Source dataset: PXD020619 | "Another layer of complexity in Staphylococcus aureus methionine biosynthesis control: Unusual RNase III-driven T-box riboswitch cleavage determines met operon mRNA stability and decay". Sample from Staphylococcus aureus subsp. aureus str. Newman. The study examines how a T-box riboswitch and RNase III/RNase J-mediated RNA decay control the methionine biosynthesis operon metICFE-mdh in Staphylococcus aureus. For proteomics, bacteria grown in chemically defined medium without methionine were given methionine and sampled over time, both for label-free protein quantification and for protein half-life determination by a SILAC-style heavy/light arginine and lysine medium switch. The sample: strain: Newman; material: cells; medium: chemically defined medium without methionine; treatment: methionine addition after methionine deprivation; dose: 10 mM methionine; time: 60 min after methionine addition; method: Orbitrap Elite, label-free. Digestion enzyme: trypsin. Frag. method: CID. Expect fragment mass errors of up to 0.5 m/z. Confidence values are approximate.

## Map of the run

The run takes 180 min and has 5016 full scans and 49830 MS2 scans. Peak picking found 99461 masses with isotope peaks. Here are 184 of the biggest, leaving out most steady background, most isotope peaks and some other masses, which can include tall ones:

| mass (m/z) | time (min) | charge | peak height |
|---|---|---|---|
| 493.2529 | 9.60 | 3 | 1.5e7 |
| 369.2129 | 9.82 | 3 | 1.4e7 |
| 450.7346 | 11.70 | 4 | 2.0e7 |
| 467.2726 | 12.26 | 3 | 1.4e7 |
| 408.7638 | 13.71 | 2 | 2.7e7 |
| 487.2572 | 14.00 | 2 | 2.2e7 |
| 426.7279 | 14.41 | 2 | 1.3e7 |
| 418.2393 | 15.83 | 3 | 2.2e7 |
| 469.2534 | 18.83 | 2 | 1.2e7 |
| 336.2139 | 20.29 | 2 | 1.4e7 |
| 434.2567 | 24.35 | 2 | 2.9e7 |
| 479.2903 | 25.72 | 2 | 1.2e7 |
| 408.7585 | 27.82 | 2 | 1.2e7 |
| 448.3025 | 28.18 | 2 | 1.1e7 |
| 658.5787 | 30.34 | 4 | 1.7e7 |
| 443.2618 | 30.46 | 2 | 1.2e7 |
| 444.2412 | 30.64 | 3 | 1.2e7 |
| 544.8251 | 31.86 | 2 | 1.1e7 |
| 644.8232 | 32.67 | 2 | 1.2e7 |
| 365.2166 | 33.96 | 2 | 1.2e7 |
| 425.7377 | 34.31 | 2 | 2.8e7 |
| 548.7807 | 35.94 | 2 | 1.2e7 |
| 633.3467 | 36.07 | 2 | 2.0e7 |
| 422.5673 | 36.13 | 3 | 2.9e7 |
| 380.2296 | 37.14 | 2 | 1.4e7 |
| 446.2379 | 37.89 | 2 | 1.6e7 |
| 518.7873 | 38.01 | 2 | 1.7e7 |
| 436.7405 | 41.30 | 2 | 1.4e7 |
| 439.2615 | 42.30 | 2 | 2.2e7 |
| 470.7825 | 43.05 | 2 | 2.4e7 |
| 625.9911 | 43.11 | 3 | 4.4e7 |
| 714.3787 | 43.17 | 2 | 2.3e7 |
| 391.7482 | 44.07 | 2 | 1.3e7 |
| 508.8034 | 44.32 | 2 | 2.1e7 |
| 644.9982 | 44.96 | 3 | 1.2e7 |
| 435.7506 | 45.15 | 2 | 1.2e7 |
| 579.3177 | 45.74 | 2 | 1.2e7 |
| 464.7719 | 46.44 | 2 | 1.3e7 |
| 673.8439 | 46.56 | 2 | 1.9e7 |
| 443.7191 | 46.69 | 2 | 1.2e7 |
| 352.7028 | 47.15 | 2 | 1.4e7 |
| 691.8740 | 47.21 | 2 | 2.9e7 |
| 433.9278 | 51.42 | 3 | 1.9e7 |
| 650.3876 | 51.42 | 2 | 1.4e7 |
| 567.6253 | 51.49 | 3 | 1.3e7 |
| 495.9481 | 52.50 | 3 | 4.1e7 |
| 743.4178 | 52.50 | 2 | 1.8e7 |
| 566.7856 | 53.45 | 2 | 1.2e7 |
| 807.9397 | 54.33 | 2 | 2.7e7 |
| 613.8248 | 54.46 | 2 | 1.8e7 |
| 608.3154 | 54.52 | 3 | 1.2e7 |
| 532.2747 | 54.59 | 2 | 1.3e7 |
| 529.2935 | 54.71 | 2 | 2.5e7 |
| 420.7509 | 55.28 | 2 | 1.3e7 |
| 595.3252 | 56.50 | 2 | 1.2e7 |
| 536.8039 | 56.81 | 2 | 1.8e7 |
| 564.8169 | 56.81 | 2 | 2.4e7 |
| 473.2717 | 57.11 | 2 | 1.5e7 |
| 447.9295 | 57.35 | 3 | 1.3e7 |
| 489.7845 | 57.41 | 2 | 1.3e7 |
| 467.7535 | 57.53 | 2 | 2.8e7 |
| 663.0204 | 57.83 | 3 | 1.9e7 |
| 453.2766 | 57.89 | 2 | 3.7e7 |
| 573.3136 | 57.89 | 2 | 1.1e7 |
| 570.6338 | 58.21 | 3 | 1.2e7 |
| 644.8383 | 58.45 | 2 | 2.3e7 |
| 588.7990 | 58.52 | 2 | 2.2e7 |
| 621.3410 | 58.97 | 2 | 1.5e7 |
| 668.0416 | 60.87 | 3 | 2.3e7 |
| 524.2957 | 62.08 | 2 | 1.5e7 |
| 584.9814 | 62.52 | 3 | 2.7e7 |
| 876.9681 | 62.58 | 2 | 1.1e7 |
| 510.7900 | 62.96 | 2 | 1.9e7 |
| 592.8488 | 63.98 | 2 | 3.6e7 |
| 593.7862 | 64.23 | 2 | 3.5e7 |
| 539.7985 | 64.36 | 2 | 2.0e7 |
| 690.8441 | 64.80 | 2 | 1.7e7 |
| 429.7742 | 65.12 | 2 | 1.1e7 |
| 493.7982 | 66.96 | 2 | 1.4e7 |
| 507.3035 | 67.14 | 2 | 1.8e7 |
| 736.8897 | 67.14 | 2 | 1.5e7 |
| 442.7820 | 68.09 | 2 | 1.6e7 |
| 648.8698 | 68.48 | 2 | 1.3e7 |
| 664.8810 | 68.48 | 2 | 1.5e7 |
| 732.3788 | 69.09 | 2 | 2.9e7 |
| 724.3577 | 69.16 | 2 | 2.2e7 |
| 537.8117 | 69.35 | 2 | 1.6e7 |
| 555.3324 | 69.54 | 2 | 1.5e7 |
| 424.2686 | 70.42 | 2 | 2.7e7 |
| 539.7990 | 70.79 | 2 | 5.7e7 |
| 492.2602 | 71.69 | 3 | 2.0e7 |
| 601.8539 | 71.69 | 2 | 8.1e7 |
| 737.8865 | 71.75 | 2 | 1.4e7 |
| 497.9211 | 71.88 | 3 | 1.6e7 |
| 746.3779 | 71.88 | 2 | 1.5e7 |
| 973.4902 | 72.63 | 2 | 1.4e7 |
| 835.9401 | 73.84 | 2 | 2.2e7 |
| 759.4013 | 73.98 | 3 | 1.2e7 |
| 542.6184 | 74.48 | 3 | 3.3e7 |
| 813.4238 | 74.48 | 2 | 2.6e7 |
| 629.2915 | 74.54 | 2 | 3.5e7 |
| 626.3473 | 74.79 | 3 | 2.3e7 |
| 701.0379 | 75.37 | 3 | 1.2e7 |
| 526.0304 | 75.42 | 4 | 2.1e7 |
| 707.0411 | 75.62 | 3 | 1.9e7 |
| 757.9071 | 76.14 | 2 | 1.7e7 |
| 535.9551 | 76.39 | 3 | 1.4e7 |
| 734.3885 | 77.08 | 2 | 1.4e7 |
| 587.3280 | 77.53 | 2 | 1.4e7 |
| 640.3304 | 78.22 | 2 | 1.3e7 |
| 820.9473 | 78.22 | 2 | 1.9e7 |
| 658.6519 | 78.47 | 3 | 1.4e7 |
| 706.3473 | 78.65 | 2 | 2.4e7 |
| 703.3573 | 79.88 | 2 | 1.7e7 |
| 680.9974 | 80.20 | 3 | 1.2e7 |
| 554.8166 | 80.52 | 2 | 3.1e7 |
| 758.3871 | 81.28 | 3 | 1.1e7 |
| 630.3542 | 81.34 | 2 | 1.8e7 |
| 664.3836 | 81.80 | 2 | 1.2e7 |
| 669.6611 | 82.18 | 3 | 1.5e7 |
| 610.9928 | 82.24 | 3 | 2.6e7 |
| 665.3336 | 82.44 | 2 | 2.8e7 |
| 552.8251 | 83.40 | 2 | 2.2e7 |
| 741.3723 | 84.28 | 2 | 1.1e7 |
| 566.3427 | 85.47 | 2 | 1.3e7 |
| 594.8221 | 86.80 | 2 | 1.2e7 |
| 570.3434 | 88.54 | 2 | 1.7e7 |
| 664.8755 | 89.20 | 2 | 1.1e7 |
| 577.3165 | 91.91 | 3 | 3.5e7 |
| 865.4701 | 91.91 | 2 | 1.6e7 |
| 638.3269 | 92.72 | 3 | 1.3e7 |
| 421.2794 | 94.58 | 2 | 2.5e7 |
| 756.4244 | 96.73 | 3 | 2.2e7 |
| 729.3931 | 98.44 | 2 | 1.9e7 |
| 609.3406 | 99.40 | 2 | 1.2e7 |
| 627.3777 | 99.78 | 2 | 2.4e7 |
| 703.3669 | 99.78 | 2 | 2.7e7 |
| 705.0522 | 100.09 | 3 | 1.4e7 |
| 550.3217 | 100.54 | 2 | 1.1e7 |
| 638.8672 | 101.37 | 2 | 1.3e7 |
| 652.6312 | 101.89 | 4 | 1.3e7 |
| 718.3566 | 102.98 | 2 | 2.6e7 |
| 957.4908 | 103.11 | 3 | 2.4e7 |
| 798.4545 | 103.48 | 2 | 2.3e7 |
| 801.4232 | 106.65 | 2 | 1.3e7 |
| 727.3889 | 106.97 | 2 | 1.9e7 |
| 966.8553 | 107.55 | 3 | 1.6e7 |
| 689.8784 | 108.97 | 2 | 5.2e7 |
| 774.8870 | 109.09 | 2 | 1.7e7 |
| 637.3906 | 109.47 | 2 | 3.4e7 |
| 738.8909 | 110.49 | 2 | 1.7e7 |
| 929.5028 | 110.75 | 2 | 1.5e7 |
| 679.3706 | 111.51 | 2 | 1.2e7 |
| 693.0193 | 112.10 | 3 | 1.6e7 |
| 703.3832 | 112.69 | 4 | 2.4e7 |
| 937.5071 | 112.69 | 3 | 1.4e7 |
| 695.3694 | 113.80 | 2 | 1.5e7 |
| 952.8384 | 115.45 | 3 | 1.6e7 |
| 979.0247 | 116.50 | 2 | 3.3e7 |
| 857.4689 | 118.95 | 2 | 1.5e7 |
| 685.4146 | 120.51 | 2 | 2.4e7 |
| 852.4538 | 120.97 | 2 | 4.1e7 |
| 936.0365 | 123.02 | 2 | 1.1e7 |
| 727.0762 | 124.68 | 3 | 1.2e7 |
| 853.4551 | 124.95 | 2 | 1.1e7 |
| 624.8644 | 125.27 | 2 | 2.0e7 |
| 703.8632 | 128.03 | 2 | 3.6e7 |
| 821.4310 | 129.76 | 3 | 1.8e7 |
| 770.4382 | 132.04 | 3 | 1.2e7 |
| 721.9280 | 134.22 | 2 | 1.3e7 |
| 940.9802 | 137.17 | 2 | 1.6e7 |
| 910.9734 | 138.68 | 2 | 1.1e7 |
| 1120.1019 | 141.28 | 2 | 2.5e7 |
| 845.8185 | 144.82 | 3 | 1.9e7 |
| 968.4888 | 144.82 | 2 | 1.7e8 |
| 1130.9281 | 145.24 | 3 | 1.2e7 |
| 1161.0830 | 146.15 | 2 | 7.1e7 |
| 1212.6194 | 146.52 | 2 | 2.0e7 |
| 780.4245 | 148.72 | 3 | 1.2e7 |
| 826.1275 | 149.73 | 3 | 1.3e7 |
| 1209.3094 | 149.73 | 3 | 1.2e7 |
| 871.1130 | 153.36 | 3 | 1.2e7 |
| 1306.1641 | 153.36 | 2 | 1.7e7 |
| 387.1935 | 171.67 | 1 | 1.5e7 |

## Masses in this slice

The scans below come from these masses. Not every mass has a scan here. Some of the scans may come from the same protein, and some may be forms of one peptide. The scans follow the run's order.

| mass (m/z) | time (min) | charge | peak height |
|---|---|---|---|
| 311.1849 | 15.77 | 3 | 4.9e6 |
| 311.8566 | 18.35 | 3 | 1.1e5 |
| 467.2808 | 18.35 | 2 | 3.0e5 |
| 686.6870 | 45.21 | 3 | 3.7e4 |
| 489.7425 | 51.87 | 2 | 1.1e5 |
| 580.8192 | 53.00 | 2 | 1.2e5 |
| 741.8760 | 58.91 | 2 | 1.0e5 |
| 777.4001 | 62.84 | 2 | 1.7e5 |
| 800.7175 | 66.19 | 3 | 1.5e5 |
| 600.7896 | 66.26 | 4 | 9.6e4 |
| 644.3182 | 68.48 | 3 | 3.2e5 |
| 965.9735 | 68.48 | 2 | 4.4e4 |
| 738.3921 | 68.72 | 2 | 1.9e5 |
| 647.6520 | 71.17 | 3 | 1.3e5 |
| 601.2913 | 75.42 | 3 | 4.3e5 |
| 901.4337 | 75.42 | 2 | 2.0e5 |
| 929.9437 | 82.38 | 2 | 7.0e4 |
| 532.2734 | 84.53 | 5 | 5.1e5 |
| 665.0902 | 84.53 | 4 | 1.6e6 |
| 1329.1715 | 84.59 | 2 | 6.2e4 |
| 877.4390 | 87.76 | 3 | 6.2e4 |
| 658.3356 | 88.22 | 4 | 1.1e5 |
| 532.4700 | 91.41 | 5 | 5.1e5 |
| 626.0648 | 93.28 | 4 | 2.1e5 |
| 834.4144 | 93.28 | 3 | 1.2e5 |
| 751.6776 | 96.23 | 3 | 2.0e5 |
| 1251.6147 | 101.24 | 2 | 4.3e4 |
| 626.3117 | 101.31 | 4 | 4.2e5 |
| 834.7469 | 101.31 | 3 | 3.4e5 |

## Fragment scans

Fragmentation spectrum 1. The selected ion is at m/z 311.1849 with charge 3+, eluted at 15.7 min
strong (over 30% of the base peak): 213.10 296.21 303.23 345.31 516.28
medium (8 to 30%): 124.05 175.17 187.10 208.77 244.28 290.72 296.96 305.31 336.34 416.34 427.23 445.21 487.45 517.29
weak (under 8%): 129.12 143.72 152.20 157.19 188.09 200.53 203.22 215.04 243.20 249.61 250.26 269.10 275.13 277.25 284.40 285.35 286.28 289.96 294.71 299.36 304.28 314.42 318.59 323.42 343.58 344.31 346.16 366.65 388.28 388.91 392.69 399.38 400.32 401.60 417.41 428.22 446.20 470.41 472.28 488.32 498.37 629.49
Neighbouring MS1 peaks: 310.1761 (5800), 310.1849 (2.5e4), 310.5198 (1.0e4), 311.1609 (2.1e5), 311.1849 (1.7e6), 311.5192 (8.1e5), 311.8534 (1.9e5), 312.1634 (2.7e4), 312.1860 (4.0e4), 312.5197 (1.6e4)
Hits: {"M[Oxidation]LT[Dehydrated]TAIKR": "65%", "M[Oxidation]LTT[Dehydrated]AIKR": "10%"}
Positional isomers that this scan does not fully resolve.
From: Small ribosomal subunit protein bS18 (rpsR, A6QE49), if the peptide is right
Peak assignments (top candidate): 157.19 is y1-H2O, 175.17 is y1, 208.77 is y3^2+, 244.28 is y4^2+, 249.61 is b5-H2O^2+, 294.71 is y5^2+, 303.23 is y2, 305.31 is precursor-H2O^3+, 336.34 is y6^2+, 344.31 is b3, 416.34 is y3, 417.41 is y3 iso1, 427.23 is b4-H2O, 428.22 is b4-H2O iso1, 445.21 is b4, 446.20 is b4 iso1, 487.45 is y4, 516.28 is b5, 517.29 is b5 iso1, 629.49 is b6

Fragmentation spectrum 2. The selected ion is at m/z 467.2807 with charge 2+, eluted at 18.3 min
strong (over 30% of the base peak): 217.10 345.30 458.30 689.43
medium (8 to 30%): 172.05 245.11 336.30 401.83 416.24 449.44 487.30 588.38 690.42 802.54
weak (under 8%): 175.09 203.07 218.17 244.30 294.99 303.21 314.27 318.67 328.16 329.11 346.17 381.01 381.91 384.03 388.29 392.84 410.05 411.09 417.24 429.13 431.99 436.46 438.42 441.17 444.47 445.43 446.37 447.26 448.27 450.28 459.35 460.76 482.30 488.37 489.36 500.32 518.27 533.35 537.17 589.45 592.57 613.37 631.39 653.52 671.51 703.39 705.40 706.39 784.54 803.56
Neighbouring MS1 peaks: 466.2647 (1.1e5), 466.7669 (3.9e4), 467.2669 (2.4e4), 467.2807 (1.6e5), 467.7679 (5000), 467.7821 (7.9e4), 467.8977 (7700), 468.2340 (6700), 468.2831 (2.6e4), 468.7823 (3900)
Hits: {"MLTTAIKR": "99%"}
From: Small ribosomal subunit protein bS18 (rpsR, A6QE49)
Peak assignments: 175.09 is y1, 217.10 is a2, 245.11 is b2, 303.21 is y2, 328.16 is b3-H2O, 336.30 is y6-H2O^2+, 345.30 is y6^2+, 401.83 is y7^2+, 416.24 is y3, 417.24 is y3 iso1, 429.13 is b4-H2O, 447.26 is b4, 458.30 is precursor-H2O^2+, 487.30 is y4, 488.37 is y4 iso1, 500.32 is b5-H2O, 518.27 is b5, 588.38 is y5, 589.45 is y5 iso1, 613.37 is b6-H2O, 631.39 is b6, 689.43 is y6, 690.42 is y6 iso1, 784.54 is y7-H2O, 802.54 is y7, 803.56 is y7 iso1

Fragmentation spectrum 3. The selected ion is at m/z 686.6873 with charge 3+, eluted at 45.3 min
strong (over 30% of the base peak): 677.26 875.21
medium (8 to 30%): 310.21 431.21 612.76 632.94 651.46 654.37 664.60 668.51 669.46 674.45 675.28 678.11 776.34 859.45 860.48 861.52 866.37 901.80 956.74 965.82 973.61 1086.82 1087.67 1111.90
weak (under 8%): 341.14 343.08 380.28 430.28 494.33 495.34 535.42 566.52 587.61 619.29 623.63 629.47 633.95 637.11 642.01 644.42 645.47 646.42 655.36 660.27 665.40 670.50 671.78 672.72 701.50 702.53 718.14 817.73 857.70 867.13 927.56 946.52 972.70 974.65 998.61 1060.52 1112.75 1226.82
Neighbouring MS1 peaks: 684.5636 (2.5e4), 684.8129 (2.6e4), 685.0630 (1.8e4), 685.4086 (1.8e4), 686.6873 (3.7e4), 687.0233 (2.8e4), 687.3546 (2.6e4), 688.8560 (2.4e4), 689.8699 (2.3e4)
Hits: {"KKVC[Carbamidomethyl]YFTANGITHIDYK": "99%"}
From: Small ribosomal subunit protein bS18 (rpsR, A6QE49)
Peak assignments: 310.21 is y2, 566.52 is y10^2+, 632.94 is b11-H2O^2+, 642.01 is b11^2+, 675.28 is y5, 776.34 is y6, 866.37 is b15-NH3^2+ or b15-H2O^2+, 875.21 is b15^2+, 901.80 is y15^2+, 927.56 is b7, 946.52 is y8, 956.74 is b16^2+ or y16-H2O^2+, 965.82 is y16^2+, 998.61 is b8, 1060.52 is y9

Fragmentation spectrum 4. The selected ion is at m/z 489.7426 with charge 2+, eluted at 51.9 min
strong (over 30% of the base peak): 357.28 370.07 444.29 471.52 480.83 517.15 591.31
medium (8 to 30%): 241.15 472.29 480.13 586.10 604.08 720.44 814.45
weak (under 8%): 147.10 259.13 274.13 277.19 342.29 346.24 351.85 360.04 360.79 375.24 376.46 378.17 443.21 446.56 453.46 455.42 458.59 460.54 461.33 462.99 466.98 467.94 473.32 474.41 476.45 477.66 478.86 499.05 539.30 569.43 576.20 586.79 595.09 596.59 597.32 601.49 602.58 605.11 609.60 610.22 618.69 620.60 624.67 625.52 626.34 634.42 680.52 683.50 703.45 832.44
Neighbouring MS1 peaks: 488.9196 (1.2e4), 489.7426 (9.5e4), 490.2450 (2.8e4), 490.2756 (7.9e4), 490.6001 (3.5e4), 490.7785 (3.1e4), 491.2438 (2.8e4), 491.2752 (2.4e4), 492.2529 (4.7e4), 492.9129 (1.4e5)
Hits: {"EEEFSPLK": "85%"}
From: Probable uridylyltransferase SAV2171 (SAV2171, Q99S95)
Peak assignments: 147.10 is y1, 241.15 is b2-H2O, 259.13 is b2, 357.28 is y3, 370.07 is b3-H2O, 444.29 is y4, 480.83 is precursor-H2O^2+, 517.15 is b4-H2O, 591.31 is y5, 720.44 is y6, 814.45 is b7-H2O

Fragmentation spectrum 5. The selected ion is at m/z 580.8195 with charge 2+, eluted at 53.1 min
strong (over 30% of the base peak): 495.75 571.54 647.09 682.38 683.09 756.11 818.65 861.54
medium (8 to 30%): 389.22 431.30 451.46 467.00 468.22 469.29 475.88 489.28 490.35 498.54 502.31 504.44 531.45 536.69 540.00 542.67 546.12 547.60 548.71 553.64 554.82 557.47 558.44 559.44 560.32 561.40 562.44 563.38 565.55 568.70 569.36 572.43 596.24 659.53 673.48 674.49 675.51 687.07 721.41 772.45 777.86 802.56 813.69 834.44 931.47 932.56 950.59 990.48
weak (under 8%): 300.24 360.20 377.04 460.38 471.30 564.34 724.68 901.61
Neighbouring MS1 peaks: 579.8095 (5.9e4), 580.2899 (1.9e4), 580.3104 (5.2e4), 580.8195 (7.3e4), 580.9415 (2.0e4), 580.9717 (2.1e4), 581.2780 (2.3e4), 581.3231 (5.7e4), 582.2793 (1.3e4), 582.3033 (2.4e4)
Hits: {"GIEPYVINQK": "95%"}
From: Formamidopyrimidine-DNA glycosylase (NWMN_1582, A0A0H3K8P5)
Peak assignments: 300.24 is b3, 389.22 is y3, 431.30 is y7^2+, 495.75 is y8^2+, 502.31 is y4, 560.32 is b5, 571.54 is precursor-H2O^2+, 659.53 is b6, 772.45 is b7, 861.54 is y7, 990.48 is y8

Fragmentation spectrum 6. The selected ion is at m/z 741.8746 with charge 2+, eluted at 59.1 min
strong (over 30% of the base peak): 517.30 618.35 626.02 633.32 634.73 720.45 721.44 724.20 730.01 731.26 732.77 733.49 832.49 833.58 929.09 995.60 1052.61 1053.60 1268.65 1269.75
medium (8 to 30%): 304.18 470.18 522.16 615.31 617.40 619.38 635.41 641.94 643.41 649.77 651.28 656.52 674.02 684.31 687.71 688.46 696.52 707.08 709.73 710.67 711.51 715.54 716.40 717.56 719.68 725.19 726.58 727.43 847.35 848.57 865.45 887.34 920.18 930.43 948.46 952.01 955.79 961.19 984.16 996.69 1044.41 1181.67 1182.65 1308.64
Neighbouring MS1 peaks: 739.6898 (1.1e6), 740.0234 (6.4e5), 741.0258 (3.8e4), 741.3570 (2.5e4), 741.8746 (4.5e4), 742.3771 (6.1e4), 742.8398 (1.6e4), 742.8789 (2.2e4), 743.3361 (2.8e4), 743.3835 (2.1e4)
Hits: {"TLSEGYTITNVER": "99%"}
From: Formamidopyrimidine-DNA glycosylase (NWMN_1582, A0A0H3K8P5)
Peak assignments: 304.18 is y2, 470.18 is b5-H2O, 517.30 is y4, 618.35 is y5, 619.38 is y5 iso1, 633.32 is b6-H2O, 634.73 is y11^2+, 651.28 is b6, 731.26 is y6, 732.77 is precursor-H2O^2+, 832.49 is y7, 833.58 is y7 iso1, 847.35 is b8-H2O, 865.45 is b8, 948.46 is b9-H2O, 995.60 is y8, 996.69 is y8 iso1, 1052.61 is y9, 1053.60 is y9 iso1, 1181.67 is y10, 1182.65 is y10 iso1, 1268.65 is y11, 1269.75 is y11 iso1, 1308.64 is b12

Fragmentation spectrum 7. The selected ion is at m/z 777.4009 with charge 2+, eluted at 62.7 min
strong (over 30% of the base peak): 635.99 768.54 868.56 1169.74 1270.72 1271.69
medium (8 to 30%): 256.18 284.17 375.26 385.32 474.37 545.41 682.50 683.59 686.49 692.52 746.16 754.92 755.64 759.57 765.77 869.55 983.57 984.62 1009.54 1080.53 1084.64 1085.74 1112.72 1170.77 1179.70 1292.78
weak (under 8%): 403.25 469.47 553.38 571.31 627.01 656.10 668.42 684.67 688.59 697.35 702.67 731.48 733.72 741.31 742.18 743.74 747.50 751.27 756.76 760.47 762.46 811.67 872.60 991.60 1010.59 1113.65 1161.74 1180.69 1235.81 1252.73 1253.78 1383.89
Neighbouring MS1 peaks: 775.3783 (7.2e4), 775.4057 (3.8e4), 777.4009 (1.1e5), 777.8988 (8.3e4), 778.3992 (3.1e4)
Hits: not identified

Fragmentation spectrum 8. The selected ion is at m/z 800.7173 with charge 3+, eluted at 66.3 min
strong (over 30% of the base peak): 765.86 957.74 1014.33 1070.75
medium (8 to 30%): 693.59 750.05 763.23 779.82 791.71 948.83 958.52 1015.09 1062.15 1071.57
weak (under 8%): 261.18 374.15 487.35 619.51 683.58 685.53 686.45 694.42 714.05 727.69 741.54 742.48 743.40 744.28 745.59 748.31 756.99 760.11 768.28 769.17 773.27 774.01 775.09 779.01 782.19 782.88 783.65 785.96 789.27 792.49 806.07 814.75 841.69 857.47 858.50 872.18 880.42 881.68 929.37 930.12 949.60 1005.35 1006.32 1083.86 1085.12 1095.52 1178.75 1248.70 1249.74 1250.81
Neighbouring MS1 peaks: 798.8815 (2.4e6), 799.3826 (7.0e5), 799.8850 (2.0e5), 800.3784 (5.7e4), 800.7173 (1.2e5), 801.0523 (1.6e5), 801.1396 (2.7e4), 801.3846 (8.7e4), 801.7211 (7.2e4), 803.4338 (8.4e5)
Hits: {"LM[Oxidation]ILGNDEPYNNEFKKDESK": "99%"}
From: Probable quinol oxidase subunit 2 (qoxA, Q99V36)
Peak assignments: 261.18 is b2, 374.15 is b3, 487.35 is b4, 750.05 is y12^2+, 763.23 is y19^3+, 773.27 is b7, 948.83 is y16-H2O^2+ or y16-NH3^2+, 957.74 is y16^2+, 1014.33 is y17^2+, 1070.75 is y18^2+

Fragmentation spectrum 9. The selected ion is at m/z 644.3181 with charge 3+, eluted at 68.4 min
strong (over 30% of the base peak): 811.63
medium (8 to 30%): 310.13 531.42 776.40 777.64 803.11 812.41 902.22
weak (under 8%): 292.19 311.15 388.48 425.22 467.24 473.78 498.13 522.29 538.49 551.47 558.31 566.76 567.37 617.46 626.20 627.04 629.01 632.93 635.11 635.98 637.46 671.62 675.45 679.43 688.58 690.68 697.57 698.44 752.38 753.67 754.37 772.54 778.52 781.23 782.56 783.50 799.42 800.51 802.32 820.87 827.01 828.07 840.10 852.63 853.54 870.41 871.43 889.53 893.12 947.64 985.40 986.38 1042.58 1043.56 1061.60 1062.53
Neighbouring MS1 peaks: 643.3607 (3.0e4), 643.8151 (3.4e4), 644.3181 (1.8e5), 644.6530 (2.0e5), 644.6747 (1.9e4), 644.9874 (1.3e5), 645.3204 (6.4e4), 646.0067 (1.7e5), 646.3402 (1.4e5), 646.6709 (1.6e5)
Relative to scan 3, this peptide measures about 127.11 Da lighter. The peaks in common include scan 3's y2, y5, y6 and y15^2+. Shifted by that mass, divided by the ion's charge: that scan's b15^2+ to 811.63 (b14^2+ here).
Hits: {"KVC[Carbamidomethyl]YFTAN[Deamidated]GITHIDYK": "99%"}
From: Small ribosomal subunit protein bS18 (rpsR, A6QE49)
Peak assignments: 292.19 is y2-H2O, 310.13 is y2, 473.78 is y8^2+, 531.42 is y9^2+, 551.47 is b4, 617.46 is y11^2+, 675.45 is y5, 697.57 is b12^2+, 772.54 is y13^2+, 776.40 is y6, 799.42 is b6, 811.63 is b14^2+, 870.41 is b7, 902.22 is y15^2+, 985.40 is b8, 986.38 is b8 iso1, 1042.58 is b9, 1043.56 is b9 iso1, 1061.60 is y9, 1062.53 is y9 iso1

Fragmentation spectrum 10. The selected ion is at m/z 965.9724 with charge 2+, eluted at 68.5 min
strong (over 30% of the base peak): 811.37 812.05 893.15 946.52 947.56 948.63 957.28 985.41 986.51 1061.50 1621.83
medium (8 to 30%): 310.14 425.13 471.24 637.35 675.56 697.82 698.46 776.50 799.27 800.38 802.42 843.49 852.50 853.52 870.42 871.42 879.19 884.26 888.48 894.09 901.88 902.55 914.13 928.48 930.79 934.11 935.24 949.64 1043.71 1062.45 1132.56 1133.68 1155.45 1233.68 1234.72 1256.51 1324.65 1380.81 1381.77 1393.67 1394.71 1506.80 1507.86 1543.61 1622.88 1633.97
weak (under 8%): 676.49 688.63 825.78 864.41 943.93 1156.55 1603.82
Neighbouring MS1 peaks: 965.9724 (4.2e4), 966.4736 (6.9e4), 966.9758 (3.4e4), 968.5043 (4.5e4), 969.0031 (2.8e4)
The same neutral mass as scan 9, at another charge and at about the same time. Recurring here: scan 9's b6, b7, b8, b14^2+, y2, y6, y9 and y15^2+.
Hits: {"KVC[Carbamidomethyl]YFTAN[Deamidated]GITHIDYK": "99%"}
From: Small ribosomal subunit protein bS18 (rpsR, A6QE49)
Peak assignments: 310.14 is y2, 425.13 is y3, 698.46 is b5, 776.50 is y6, 799.27 is b6, 811.37 is b14^2+, 843.49 is y14-H2O^2+, 852.50 is b7-H2O or y14^2+, 870.42 is b7, 871.42 is b7 iso1, 893.15 is b15^2+ or y15-H2O^2+, 901.88 is y15^2+, 928.48 is y8-H2O, 946.52 is y8, 947.56 is y8 iso1, 957.28 is precursor-H2O^2+, 985.41 is b8, 986.51 is b8 iso1, 1061.50 is y9, 1062.45 is y9 iso1, 1132.56 is y10, 1133.68 is y10 iso1, 1155.45 is b10, 1156.55 is b10 iso1, 1233.68 is y11, 1234.72 is y11 iso1, 1256.51 is b11, 1380.81 is y12, 1381.77 is y12 iso1, 1393.67 is b12, 1506.80 is b13, 1507.86 is b13 iso1, 1543.61 is y13, 1603.82 is b14-H2O, 1621.83 is b14, 1622.88 is b14 iso1

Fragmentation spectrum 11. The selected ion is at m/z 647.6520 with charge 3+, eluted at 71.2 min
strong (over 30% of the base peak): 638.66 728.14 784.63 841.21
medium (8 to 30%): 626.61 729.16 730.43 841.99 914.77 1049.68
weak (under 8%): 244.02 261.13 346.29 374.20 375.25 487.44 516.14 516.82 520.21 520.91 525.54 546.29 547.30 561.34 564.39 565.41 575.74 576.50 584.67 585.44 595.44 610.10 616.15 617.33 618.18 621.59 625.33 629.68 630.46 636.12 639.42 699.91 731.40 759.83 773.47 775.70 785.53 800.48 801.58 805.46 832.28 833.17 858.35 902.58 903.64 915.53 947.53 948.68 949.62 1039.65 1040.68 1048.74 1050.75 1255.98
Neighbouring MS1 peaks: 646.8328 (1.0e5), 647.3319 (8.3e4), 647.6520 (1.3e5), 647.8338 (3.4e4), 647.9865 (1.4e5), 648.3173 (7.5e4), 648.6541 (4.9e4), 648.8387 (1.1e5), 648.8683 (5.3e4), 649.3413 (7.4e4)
Compared with scan 8, this peptide measures about 459.20 Da lighter. The peaks in common include scan 8's b2, b3, b4 and b7. Moved by the same mass, divided by the ion's charge: scan 8's y12^2+ to 520.21 (y8^2+ here), y16^2+ to 728.14 (y12^2+ here), y17^2+ to 784.63 (y13^2+ here), y18^2+ to 841.21 (y14^2+ here).
Hits: {"LM[Oxidation]ILGNDEPYNNEFKK": "90%"}
From: Probable quinol oxidase subunit 2 (qoxA, Q99V36)
Peak assignments: 261.13 is b2, 374.20 is b3, 375.25 is b3 iso1, 487.44 is b4, 520.21 is y8^2+, 638.66 is b11^2+, 728.14 is y12^2+, 773.47 is b7, 784.63 is y13^2+, 841.21 is y14^2+, 902.58 is b8, 914.77 is y15^2+, 1039.65 is y8

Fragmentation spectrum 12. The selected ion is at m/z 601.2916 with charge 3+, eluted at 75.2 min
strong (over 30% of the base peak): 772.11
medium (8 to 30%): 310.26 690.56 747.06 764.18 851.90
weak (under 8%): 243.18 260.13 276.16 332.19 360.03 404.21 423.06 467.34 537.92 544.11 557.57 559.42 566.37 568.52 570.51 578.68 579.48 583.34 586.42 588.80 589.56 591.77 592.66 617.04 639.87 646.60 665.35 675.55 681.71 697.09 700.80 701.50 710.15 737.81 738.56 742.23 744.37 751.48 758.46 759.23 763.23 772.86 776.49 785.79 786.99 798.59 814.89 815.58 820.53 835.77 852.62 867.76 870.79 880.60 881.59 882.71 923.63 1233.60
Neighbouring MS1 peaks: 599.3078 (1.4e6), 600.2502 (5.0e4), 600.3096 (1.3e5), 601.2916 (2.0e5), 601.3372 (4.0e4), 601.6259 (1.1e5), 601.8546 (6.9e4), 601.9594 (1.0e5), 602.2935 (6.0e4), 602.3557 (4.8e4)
Against scan 3, the neutral mass is about 256.19 Da lighter. Recurring here: scan 3's y2, y6 and y10^2+. Shifted by that mass, divided by the ion's charge: scan 3's b15^2+ to 747.06 (b13^2+ here).
Hits: {"VC[Carbamidomethyl]YFTANGITHIDYK": "99%"}
From: Small ribosomal subunit protein bS18 (rpsR, A6QE49)
Peak assignments: 260.13 is b2, 310.26 is y2, 423.06 is b3, 566.37 is y10^2+, 617.04 is y11^2+, 690.56 is y12^2+, 747.06 is b13^2+, 758.46 is y6-H2O, 772.11 is y13^2+, 776.49 is y6, 851.90 is y14^2+

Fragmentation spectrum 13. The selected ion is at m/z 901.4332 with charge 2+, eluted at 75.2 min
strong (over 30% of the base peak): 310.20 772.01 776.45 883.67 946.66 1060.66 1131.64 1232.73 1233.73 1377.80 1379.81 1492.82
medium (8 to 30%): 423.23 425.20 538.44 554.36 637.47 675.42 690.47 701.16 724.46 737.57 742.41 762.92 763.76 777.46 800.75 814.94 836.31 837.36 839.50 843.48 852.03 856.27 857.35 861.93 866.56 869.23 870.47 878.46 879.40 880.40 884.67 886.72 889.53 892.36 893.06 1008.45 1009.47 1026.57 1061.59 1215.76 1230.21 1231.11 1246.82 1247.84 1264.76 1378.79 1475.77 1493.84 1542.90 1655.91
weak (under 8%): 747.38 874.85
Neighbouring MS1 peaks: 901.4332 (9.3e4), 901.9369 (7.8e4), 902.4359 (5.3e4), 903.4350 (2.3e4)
The same neutral mass as scan 12, at another charge and at about the same time. Recurring here: that scan's b3, y2, y6, y12^2+, y13^2+ and y14^2+.
Hits: {"VC[Carbamidomethyl]YFTANGITHIDYK": "99%"}
From: Small ribosomal subunit protein bS18 (rpsR, A6QE49)
Peak assignments: 310.20 is y2, 423.23 is b3, 425.20 is y3, 538.44 is y4, 675.42 is y5, 690.47 is y12^2+, 724.46 is b6-H2O, 742.41 is b6, 772.01 is y13^2+, 776.45 is y6, 777.46 is y6 iso1, 839.50 is b7-NH3, 852.03 is y14^2+, 889.53 is y7, 892.36 is precursor-H2O^2+, 946.66 is y8, 1026.57 is b9, 1060.66 is y9, 1061.59 is y9 iso1, 1131.64 is y10, 1232.73 is y11, 1233.73 is y11 iso1, 1264.76 is b11, 1377.80 is b12, 1378.79 is b12 iso1, 1379.81 is y12, 1475.77 is b13-NH3, 1492.82 is b13, 1493.84 is b13 iso1, 1542.90 is y13, 1655.91 is b14

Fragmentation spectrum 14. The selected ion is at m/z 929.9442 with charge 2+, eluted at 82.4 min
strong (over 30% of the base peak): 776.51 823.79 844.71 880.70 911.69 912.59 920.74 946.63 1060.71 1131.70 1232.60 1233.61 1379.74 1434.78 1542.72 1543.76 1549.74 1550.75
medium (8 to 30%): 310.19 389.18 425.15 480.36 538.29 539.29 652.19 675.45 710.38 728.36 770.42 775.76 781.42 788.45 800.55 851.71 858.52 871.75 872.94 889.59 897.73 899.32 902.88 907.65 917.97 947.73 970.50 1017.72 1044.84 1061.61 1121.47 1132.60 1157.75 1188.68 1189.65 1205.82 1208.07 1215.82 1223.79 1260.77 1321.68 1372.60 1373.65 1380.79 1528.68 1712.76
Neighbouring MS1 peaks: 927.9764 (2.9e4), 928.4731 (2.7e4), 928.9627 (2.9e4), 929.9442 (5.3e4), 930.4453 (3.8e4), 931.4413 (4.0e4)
Relative to scan 12, the neutral mass is about 57.02 Da heavier. The peaks in common include that scan's y2 and y6. Shifted by that mass: scan 12's b3 to 480.36.
Hits: {"[Carbamidomethyl]-VC[Carbamidomethyl]YFTANGITHIDYK": "70%"}
From: Small ribosomal subunit protein bS18 (rpsR, A6QE49), if the peptide is right
Peak assignments: 310.19 is y2, 425.15 is y3, 480.36 is b3, 538.29 is y4, 675.45 is y5, 710.38 is b5-H2O, 728.36 is b5, 776.51 is y6, 781.42 is b6-H2O, 889.59 is y7, 920.74 is precursor-H2O^2+, 946.63 is y8, 970.50 is b8, 1060.71 is y9, 1061.61 is y9 iso1, 1131.70 is y10, 1132.60 is y10 iso1, 1232.60 is y11, 1233.61 is y11 iso1, 1321.68 is b11, 1379.74 is y12, 1380.79 is y12 iso1, 1434.78 is b12, 1542.72 is y13, 1543.76 is y13 iso1, 1549.74 is b13, 1550.75 is b13 iso1, 1712.76 is b14

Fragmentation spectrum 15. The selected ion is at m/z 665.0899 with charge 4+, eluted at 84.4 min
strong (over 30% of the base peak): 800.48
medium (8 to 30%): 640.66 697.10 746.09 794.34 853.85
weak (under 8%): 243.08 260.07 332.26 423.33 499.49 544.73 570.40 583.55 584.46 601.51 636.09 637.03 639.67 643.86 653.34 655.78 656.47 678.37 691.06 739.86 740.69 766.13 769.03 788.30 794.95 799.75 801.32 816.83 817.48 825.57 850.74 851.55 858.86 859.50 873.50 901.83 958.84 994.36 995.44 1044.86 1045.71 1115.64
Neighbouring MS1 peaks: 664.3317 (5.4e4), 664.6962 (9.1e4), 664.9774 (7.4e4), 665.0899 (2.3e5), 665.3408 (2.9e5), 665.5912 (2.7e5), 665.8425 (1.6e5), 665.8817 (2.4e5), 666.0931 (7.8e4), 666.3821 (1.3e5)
Hits: {"VC[Carbamidomethyl]YFTANGITHIDYKDTELLKR": "99%"}
From: Small ribosomal subunit protein bS18 (rpsR, A6QE49)
Peak assignments: 260.07 is b2, 583.55 is y9^2+, 639.67 is y16^3+, 640.66 is y10^2+ or y5-H2O, 697.10 is y18^3+ or y11^2+, 746.09 is y19^3+, 794.34 is y20-H2O^3+, 800.48 is y20^3+, 816.83 is y13^2+, 853.85 is y21^3+, 901.83 is y15^2+, 958.84 is y16^2+, 1044.86 is y18^2+

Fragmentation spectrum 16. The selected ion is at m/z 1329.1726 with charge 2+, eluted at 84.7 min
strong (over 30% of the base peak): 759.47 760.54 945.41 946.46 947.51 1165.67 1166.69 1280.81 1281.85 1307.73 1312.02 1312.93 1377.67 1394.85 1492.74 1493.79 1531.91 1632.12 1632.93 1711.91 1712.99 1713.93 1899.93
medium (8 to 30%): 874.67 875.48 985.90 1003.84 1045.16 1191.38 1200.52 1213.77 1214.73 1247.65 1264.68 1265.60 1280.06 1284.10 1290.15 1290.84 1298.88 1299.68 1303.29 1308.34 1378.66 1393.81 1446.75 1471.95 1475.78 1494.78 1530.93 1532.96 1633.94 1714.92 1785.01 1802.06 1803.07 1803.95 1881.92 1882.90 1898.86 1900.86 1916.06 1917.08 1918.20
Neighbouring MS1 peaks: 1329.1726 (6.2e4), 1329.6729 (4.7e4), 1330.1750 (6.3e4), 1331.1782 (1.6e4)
Against scan 13, this peptide measures about 855.48 Da heavier. The peaks in common include that scan's b11, b12 and b13. Shifted by that mass: that scan's y2 to 1165.67 (y9 here), y3 to 1280.81 (y10 here), y4 to 1393.81 (y11 here), y5 to 1530.93 (y12 here), y8 to 1802.06 (y15 here).
Hits: {"VC[Carbamidomethyl]YFTANGITHIDYKDTELLKR": "90%"}
From: Small ribosomal subunit protein bS18 (rpsR, A6QE49)
Peak assignments: 759.47 is y6, 760.54 is y6 iso1, 874.67 is y7, 1165.67 is y9, 1247.65 is b11-NH3, 1264.68 is b11, 1265.60 is b11 iso1, 1280.81 is y10, 1377.67 is b12, 1378.66 is b12 iso1, 1393.81 is y11, 1475.78 is b13-NH3, 1492.74 is b13, 1530.93 is y12, 1785.01 is y15-NH3, 1802.06 is y15, 1881.92 is b16-NH3, 1882.90 is b16-NH3 iso1, 1898.86 is b16, 1916.06 is y16, 1917.08 is y16 iso1

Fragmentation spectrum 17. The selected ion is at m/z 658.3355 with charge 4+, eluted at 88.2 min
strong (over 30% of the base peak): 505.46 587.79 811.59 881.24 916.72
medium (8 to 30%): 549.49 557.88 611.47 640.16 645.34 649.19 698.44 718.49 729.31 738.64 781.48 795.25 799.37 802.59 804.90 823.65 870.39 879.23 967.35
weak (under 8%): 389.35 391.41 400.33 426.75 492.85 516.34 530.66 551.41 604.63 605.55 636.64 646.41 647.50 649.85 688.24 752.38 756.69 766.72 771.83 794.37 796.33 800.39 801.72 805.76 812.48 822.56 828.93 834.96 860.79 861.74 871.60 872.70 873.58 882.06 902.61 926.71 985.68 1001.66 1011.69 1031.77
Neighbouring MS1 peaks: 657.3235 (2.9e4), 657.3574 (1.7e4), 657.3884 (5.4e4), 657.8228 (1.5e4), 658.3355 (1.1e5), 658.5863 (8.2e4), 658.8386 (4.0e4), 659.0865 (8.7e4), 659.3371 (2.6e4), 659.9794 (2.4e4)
Compared with scan 9, the neutral mass is about 699.38 Da heavier. Recurring here: that scan's b4, b6, b7 and b14^2+. Moved by the same mass, divided by the ion's charge: that scan's y8^2+ to 823.65 (y14^2+ here), y9^2+ to 881.24 (y15^2+ here).
Hits: {"KVC[Carbamidomethyl]YFTAN[Deamidated]GITHIDYKDTELLK": "85%"}
From: Small ribosomal subunit protein bS18 (rpsR, A6QE49)
Peak assignments: 505.46 is y8^2+, 549.49 is y14^3+, 551.41 is b4, 587.79 is y15^3+, 611.47 is y16^3+, 645.34 is y17^3+, 698.44 is b5, 718.49 is y6, 738.64 is y12^2+, 781.48 is b6-H2O, 795.25 is y13^2+, 799.37 is b6, 800.39 is b6 iso1, 802.59 is b14-H2O^2+, 811.59 is b14^2+, 823.65 is y14^2+, 870.39 is b7, 881.24 is y15^2+, 916.72 is y16^2+, 967.35 is y17^2+ or b8-H2O

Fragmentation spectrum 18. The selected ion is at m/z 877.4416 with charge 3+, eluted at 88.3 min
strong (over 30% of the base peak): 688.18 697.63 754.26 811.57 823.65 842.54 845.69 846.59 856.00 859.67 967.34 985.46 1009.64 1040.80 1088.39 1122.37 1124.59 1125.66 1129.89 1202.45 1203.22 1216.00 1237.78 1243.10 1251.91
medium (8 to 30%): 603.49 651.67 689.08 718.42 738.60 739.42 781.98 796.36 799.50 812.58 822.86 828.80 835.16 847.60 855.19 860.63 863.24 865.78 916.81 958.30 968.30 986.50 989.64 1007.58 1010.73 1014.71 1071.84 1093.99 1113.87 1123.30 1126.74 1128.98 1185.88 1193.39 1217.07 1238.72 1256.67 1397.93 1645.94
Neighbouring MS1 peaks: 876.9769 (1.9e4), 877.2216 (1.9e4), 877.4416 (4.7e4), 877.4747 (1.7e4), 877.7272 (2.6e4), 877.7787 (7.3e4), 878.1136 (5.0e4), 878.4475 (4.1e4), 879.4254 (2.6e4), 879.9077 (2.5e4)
The same neutral mass as scan 17, at another charge and at about the same time. Shared peaks include scan 17's b6, b14^2+, y6, y12^2+, y14^2+ and y16^2+.
Hits: {"KVC[Carbamidomethyl]YFTAN[Deamidated]GITHIDYKDTELLK": "98%"}
From: Small ribosomal subunit protein bS18 (rpsR, A6QE49)
Peak assignments: 603.49 is y5, 688.18 is y11^2+, 697.63 is b12^2+, 718.42 is y6, 738.60 is y12^2+, 754.26 is b13^2+, 799.50 is b6, 811.57 is b14^2+, 823.65 is y14^2+, 835.16 is y21^3+, 846.59 is y7, 847.60 is y7 iso1, 916.81 is y16^2+, 958.30 is y17-H2O^2+, 967.34 is y17^2+, 985.46 is b8, 986.50 is b8 iso1, 1009.64 is y8, 1010.73 is y8 iso1, 1014.71 is b17^2+, 1040.80 is y18^2+, 1122.37 is y19^2+, 1124.59 is y9, 1125.66 is y9 iso1, 1129.89 is b19^2+, 1202.45 is y20^2+, 1237.78 is y10, 1238.72 is y10 iso1, 1251.91 is y21^2+, 1256.67 is b11, 1645.94 is y14

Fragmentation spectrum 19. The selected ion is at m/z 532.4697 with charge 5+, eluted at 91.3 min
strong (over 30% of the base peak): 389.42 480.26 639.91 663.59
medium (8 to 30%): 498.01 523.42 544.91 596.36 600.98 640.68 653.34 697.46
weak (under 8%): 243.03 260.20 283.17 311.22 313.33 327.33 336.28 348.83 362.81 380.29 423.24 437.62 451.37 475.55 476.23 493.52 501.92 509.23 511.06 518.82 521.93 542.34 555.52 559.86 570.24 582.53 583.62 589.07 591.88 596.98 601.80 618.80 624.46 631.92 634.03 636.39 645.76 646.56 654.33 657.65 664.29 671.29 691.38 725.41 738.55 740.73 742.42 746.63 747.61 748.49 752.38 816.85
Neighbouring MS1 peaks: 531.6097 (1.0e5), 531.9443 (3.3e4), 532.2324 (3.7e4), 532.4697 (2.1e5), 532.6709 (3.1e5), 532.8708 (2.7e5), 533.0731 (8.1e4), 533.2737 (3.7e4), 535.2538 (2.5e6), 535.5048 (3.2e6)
Hits: {"VC[Carbamidomethyl]YFTAN[Deamidated]GITHIDYKDTELLKR": "80%"}
From: Small ribosomal subunit protein bS18 (rpsR, A6QE49), if the peptide is right
Peak assignments: 260.20 is b2, 423.24 is b3, 544.91 is y13^3+, 570.24 is b4, 639.91 is y16^3+, 653.34 is b5-H2O, 654.33 is b5-H2O iso1, 663.59 is y17^3+, 671.29 is b5, 697.46 is y11^2+

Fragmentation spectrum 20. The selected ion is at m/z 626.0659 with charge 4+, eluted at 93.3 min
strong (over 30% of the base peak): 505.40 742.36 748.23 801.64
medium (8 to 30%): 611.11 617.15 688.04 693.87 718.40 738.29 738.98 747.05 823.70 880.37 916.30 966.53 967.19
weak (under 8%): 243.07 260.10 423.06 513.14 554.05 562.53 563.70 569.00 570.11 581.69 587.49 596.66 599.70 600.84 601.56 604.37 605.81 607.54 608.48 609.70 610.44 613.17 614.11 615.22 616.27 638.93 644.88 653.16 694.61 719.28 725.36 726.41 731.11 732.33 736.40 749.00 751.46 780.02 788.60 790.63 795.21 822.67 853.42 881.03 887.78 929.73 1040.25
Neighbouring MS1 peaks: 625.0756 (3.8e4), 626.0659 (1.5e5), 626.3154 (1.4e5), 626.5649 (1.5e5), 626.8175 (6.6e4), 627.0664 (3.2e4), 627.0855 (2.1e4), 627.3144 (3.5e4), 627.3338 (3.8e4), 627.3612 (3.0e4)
Relative to scan 15, this peptide measures about 156.10 Da lighter. Shifted by that mass, divided by the ion's charge: that scan's y9^2+ to 505.40 (y8^2+ here), y15^2+ to 823.70 (y14^2+ here), y16^2+ to 880.37 (y15^2+ here), y18^2+ to 966.53 (y17^2+ here), y19^3+ to 693.87 (y18^3+ here).
Hits: {"VC[Carbamidomethyl]YFTANGITHIDYKDTELLK": "99%"}
From: Small ribosomal subunit protein bS18 (rpsR, A6QE49)
Peak assignments: 423.06 is b3, 505.40 is y8^2+, 570.11 is b4, 611.11 is y16^3+ or y10-NH3^2+, 688.04 is y11^2+, 693.87 is y18^3+, 718.40 is y6, 719.28 is y6 iso1, 742.36 is b6, 747.05 is b13^2+, 748.23 is y19^3+ or b19^3+, 801.64 is y20^3+, 823.70 is y14^2+, 880.37 is y15^2+, 916.30 is y16^2+, 966.53 is y17^2+, 1040.25 is y18^2+

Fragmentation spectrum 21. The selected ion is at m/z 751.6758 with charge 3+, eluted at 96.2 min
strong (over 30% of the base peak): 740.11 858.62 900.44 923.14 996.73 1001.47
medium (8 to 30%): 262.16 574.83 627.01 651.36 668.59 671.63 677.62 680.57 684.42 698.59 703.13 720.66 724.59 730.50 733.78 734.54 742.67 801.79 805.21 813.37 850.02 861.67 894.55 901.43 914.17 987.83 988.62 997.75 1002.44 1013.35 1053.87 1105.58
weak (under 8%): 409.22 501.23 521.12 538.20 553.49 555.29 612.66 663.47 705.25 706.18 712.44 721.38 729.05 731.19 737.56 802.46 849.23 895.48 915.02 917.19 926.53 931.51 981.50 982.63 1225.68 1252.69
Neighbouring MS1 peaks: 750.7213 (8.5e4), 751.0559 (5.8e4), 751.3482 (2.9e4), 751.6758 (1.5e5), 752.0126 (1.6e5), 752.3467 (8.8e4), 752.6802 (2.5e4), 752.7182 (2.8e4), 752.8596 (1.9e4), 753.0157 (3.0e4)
Hits: {"FNFELKDPNFTSEENM[Oxidation]FK": "99%"}
From: Probable quinol oxidase subunit 2 (qoxA, Q99V36)
Peak assignments: 262.16 is b2, 409.22 is b3, 501.23 is y8^2+, 553.49 is b9^2+, 555.29 is y4, 574.83 is y9^2+, 627.01 is b10^2+, 651.36 is b5, 668.59 is b11-H2O^2+, 677.62 is b11^2+, 680.57 is y11^2+, 684.42 is y5, 729.05 is y12-H2O^2+, 801.79 is y13^2+, 813.37 is y6, 858.62 is y14^2+, 894.55 is b7, 895.48 is b7 iso1, 900.44 is y7, 901.43 is y7 iso1, 914.17 is y15-H2O^2+, 923.14 is y15^2+, 996.73 is y16^2+, 1001.47 is y8, 1002.44 is y8 iso1, 1053.87 is y17^2+ or b17^2+, 1105.58 is b9, 1252.69 is b10

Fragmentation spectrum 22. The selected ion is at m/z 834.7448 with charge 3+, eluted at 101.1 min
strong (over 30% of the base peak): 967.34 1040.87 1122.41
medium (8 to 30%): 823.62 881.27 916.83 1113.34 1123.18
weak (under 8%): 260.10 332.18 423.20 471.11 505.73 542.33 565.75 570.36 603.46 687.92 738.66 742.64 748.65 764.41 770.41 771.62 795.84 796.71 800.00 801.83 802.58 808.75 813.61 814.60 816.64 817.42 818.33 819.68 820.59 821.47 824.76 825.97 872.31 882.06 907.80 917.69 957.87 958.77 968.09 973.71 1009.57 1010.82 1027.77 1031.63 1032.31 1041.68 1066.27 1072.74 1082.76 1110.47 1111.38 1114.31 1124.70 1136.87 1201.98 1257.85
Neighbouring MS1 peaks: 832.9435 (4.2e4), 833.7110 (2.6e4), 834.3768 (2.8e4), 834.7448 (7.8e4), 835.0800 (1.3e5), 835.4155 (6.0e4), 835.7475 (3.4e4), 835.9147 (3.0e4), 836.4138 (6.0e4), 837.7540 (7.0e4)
Against scan 18, the neutral mass is about 128.09 Da lighter. The peaks in common include that scan's y8, y9, y14^2+, y16^2+, y17^2+ and y18^2+.
Hits: {"VC[Carbamidomethyl]YFTAN[Deamidated]GITHIDYKDTELLK": "95%"}
From: Small ribosomal subunit protein bS18 (rpsR, A6QE49)
Peak assignments: 423.20 is b3, 823.62 is y14^2+, 881.27 is y15^2+, 916.83 is y16^2+, 967.34 is y17^2+, 1009.57 is y8, 1040.87 is y18^2+, 1110.47 is b10-H2O, 1111.38 is b10-H2O iso1, 1113.34 is y19-H2O^2+ or b19-H2O^2+, 1122.41 is y19^2+ or b19^2+, 1124.70 is y9

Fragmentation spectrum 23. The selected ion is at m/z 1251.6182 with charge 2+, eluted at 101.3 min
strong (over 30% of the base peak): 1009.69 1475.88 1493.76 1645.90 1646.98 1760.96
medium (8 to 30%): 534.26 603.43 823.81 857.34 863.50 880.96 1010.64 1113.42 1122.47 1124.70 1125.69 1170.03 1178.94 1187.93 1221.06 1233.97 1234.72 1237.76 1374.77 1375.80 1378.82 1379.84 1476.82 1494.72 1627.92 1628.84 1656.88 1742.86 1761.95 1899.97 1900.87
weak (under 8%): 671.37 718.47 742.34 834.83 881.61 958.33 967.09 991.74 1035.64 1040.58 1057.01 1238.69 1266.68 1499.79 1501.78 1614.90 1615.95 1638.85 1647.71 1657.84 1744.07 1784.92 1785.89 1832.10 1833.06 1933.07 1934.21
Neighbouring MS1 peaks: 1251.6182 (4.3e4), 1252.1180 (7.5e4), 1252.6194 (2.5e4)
The same neutral mass as scan 22, at another charge and at about the same time. The peaks in common include scan 22's y8, y9, y14^2+, y15^2+, y17^2+ and y18^2+.
Hits: {"VC[Carbamidomethyl]YFTAN[Deamidated]GITHIDYKDTELLK": "99%"}
From: Small ribosomal subunit protein bS18 (rpsR, A6QE49)
Peak assignments: 603.43 is y5, 671.37 is b5, 718.47 is y6, 742.34 is b6, 823.81 is y14^2+, 857.34 is b7, 880.96 is y15^2+, 967.09 is y17^2+, 991.74 is y8-H2O, 1009.69 is y8, 1010.64 is y8 iso1, 1040.58 is y18^2+, 1122.47 is y19^2+ or b19^2+, 1124.70 is y9, 1125.69 is y9 iso1, 1178.94 is b20^2+, 1237.76 is y10, 1238.69 is y10 iso1, 1374.77 is y11, 1375.80 is y11 iso1, 1378.82 is b12, 1379.84 is b12 iso1, 1475.88 is y12, 1476.82 is y12 iso1, 1493.76 is b13, 1494.72 is b13 iso1, 1627.92 is y14-H2O, 1628.84 is y14-H2O iso1, 1638.85 is b14-H2O, 1645.90 is y14, 1646.98 is y14 iso1, 1656.88 is b14, 1657.84 is b14 iso1, 1760.96 is y15, 1761.95 is y15 iso1, 1784.92 is b15, 1785.89 is b15 iso1, 1832.10 is y16, 1833.06 is y16 iso1, 1899.97 is b16, 1900.87 is b16 iso1, 1933.07 is y17, 1934.21 is y17 iso1

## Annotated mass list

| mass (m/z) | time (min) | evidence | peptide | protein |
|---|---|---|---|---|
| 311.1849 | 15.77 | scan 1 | M[Oxidation]LT[Dehydrated]TAIKR (uncertain) | rpsR, if the peptide is right |
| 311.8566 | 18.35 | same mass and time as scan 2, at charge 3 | MLTTAIKR | rpsR |
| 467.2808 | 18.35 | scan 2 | MLTTAIKR | rpsR |
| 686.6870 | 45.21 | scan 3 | KKVC[Carbamidomethyl]YFTANGITHIDYK | rpsR |
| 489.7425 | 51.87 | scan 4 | EEEFSPLK | SAV2171 |
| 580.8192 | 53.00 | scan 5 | GIEPYVINQK | Formamidopyrimidine-DNA glycosylase (A0A0H3K8P5) |
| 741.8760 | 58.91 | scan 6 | TLSEGYTITNVER | Formamidopyrimidine-DNA glycosylase (A0A0H3K8P5) |
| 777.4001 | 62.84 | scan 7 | unlabelled | - |
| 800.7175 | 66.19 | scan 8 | LM[Oxidation]ILGNDEPYNNEFKKDESK | qoxA |
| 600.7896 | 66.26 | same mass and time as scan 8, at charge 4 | LM[Oxidation]ILGNDEPYNNEFKKDESK | qoxA |
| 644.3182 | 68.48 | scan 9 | KVC[Carbamidomethyl]YFTAN[Deamidated]GITHIDYK | rpsR |
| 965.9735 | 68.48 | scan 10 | KVC[Carbamidomethyl]YFTAN[Deamidated]GITHIDYK | rpsR |
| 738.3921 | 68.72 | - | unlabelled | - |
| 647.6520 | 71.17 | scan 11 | LM[Oxidation]ILGNDEPYNNEFKK | qoxA |
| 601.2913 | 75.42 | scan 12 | VC[Carbamidomethyl]YFTANGITHIDYK | rpsR |
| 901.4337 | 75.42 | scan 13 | VC[Carbamidomethyl]YFTANGITHIDYK | rpsR |
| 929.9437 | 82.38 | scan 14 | [Carbamidomethyl]-VC[Carbamidomethyl]YFTANGITHIDYK (uncertain) | rpsR, if the peptide is right |
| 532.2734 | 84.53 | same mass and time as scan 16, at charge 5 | VC[Carbamidomethyl]YFTANGITHIDYKDTELLKR | rpsR |
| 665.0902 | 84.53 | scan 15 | VC[Carbamidomethyl]YFTANGITHIDYKDTELLKR | rpsR |
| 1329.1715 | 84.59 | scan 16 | VC[Carbamidomethyl]YFTANGITHIDYKDTELLKR | rpsR |
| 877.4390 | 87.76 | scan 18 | KVC[Carbamidomethyl]YFTAN[Deamidated]GITHIDYKDTELLK | rpsR |
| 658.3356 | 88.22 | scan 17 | KVC[Carbamidomethyl]YFTAN[Deamidated]GITHIDYKDTELLK | rpsR |
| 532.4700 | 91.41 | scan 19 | VC[Carbamidomethyl]YFTAN[Deamidated]GITHIDYKDTELLKR (uncertain) | rpsR, if the peptide is right |
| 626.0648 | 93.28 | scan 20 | VC[Carbamidomethyl]YFTANGITHIDYKDTELLK | rpsR |
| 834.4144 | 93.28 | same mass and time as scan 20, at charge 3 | VC[Carbamidomethyl]YFTANGITHIDYKDTELLK | rpsR |
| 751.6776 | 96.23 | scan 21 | FNFELKDPNFTSEENM[Oxidation]FK | qoxA |
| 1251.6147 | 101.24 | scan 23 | VC[Carbamidomethyl]YFTAN[Deamidated]GITHIDYKDTELLK | rpsR |
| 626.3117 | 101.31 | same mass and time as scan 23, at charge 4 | VC[Carbamidomethyl]YFTAN[Deamidated]GITHIDYKDTELLK | rpsR |
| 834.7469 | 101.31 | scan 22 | VC[Carbamidomethyl]YFTAN[Deamidated]GITHIDYKDTELLK | rpsR |

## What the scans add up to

- Scans 2, 3, 9, 10, 12, 13, 15, 16, 17, 18, 20, 22 and 23: 7 peptides of Small ribosomal subunit protein bS18 (rpsR, A6QE49). These scans cover residues 13-36 and 59-66 of its 80 residues. Scans 1, 14 and 19 may belong here too.
- Scans 5 and 6: 2 peptides of Formamidopyrimidine-DNA glycosylase (NWMN_1582, A0A0H3K8P5). These scans cover residues 13-22 and 54-66 of its 290 residues.
- Scans 8, 11 and 21: 3 peptides of Probable quinol oxidase subunit 2 (qoxA, Q99V36). These scans cover residues 279-296 and 323-342 of its 366 residues.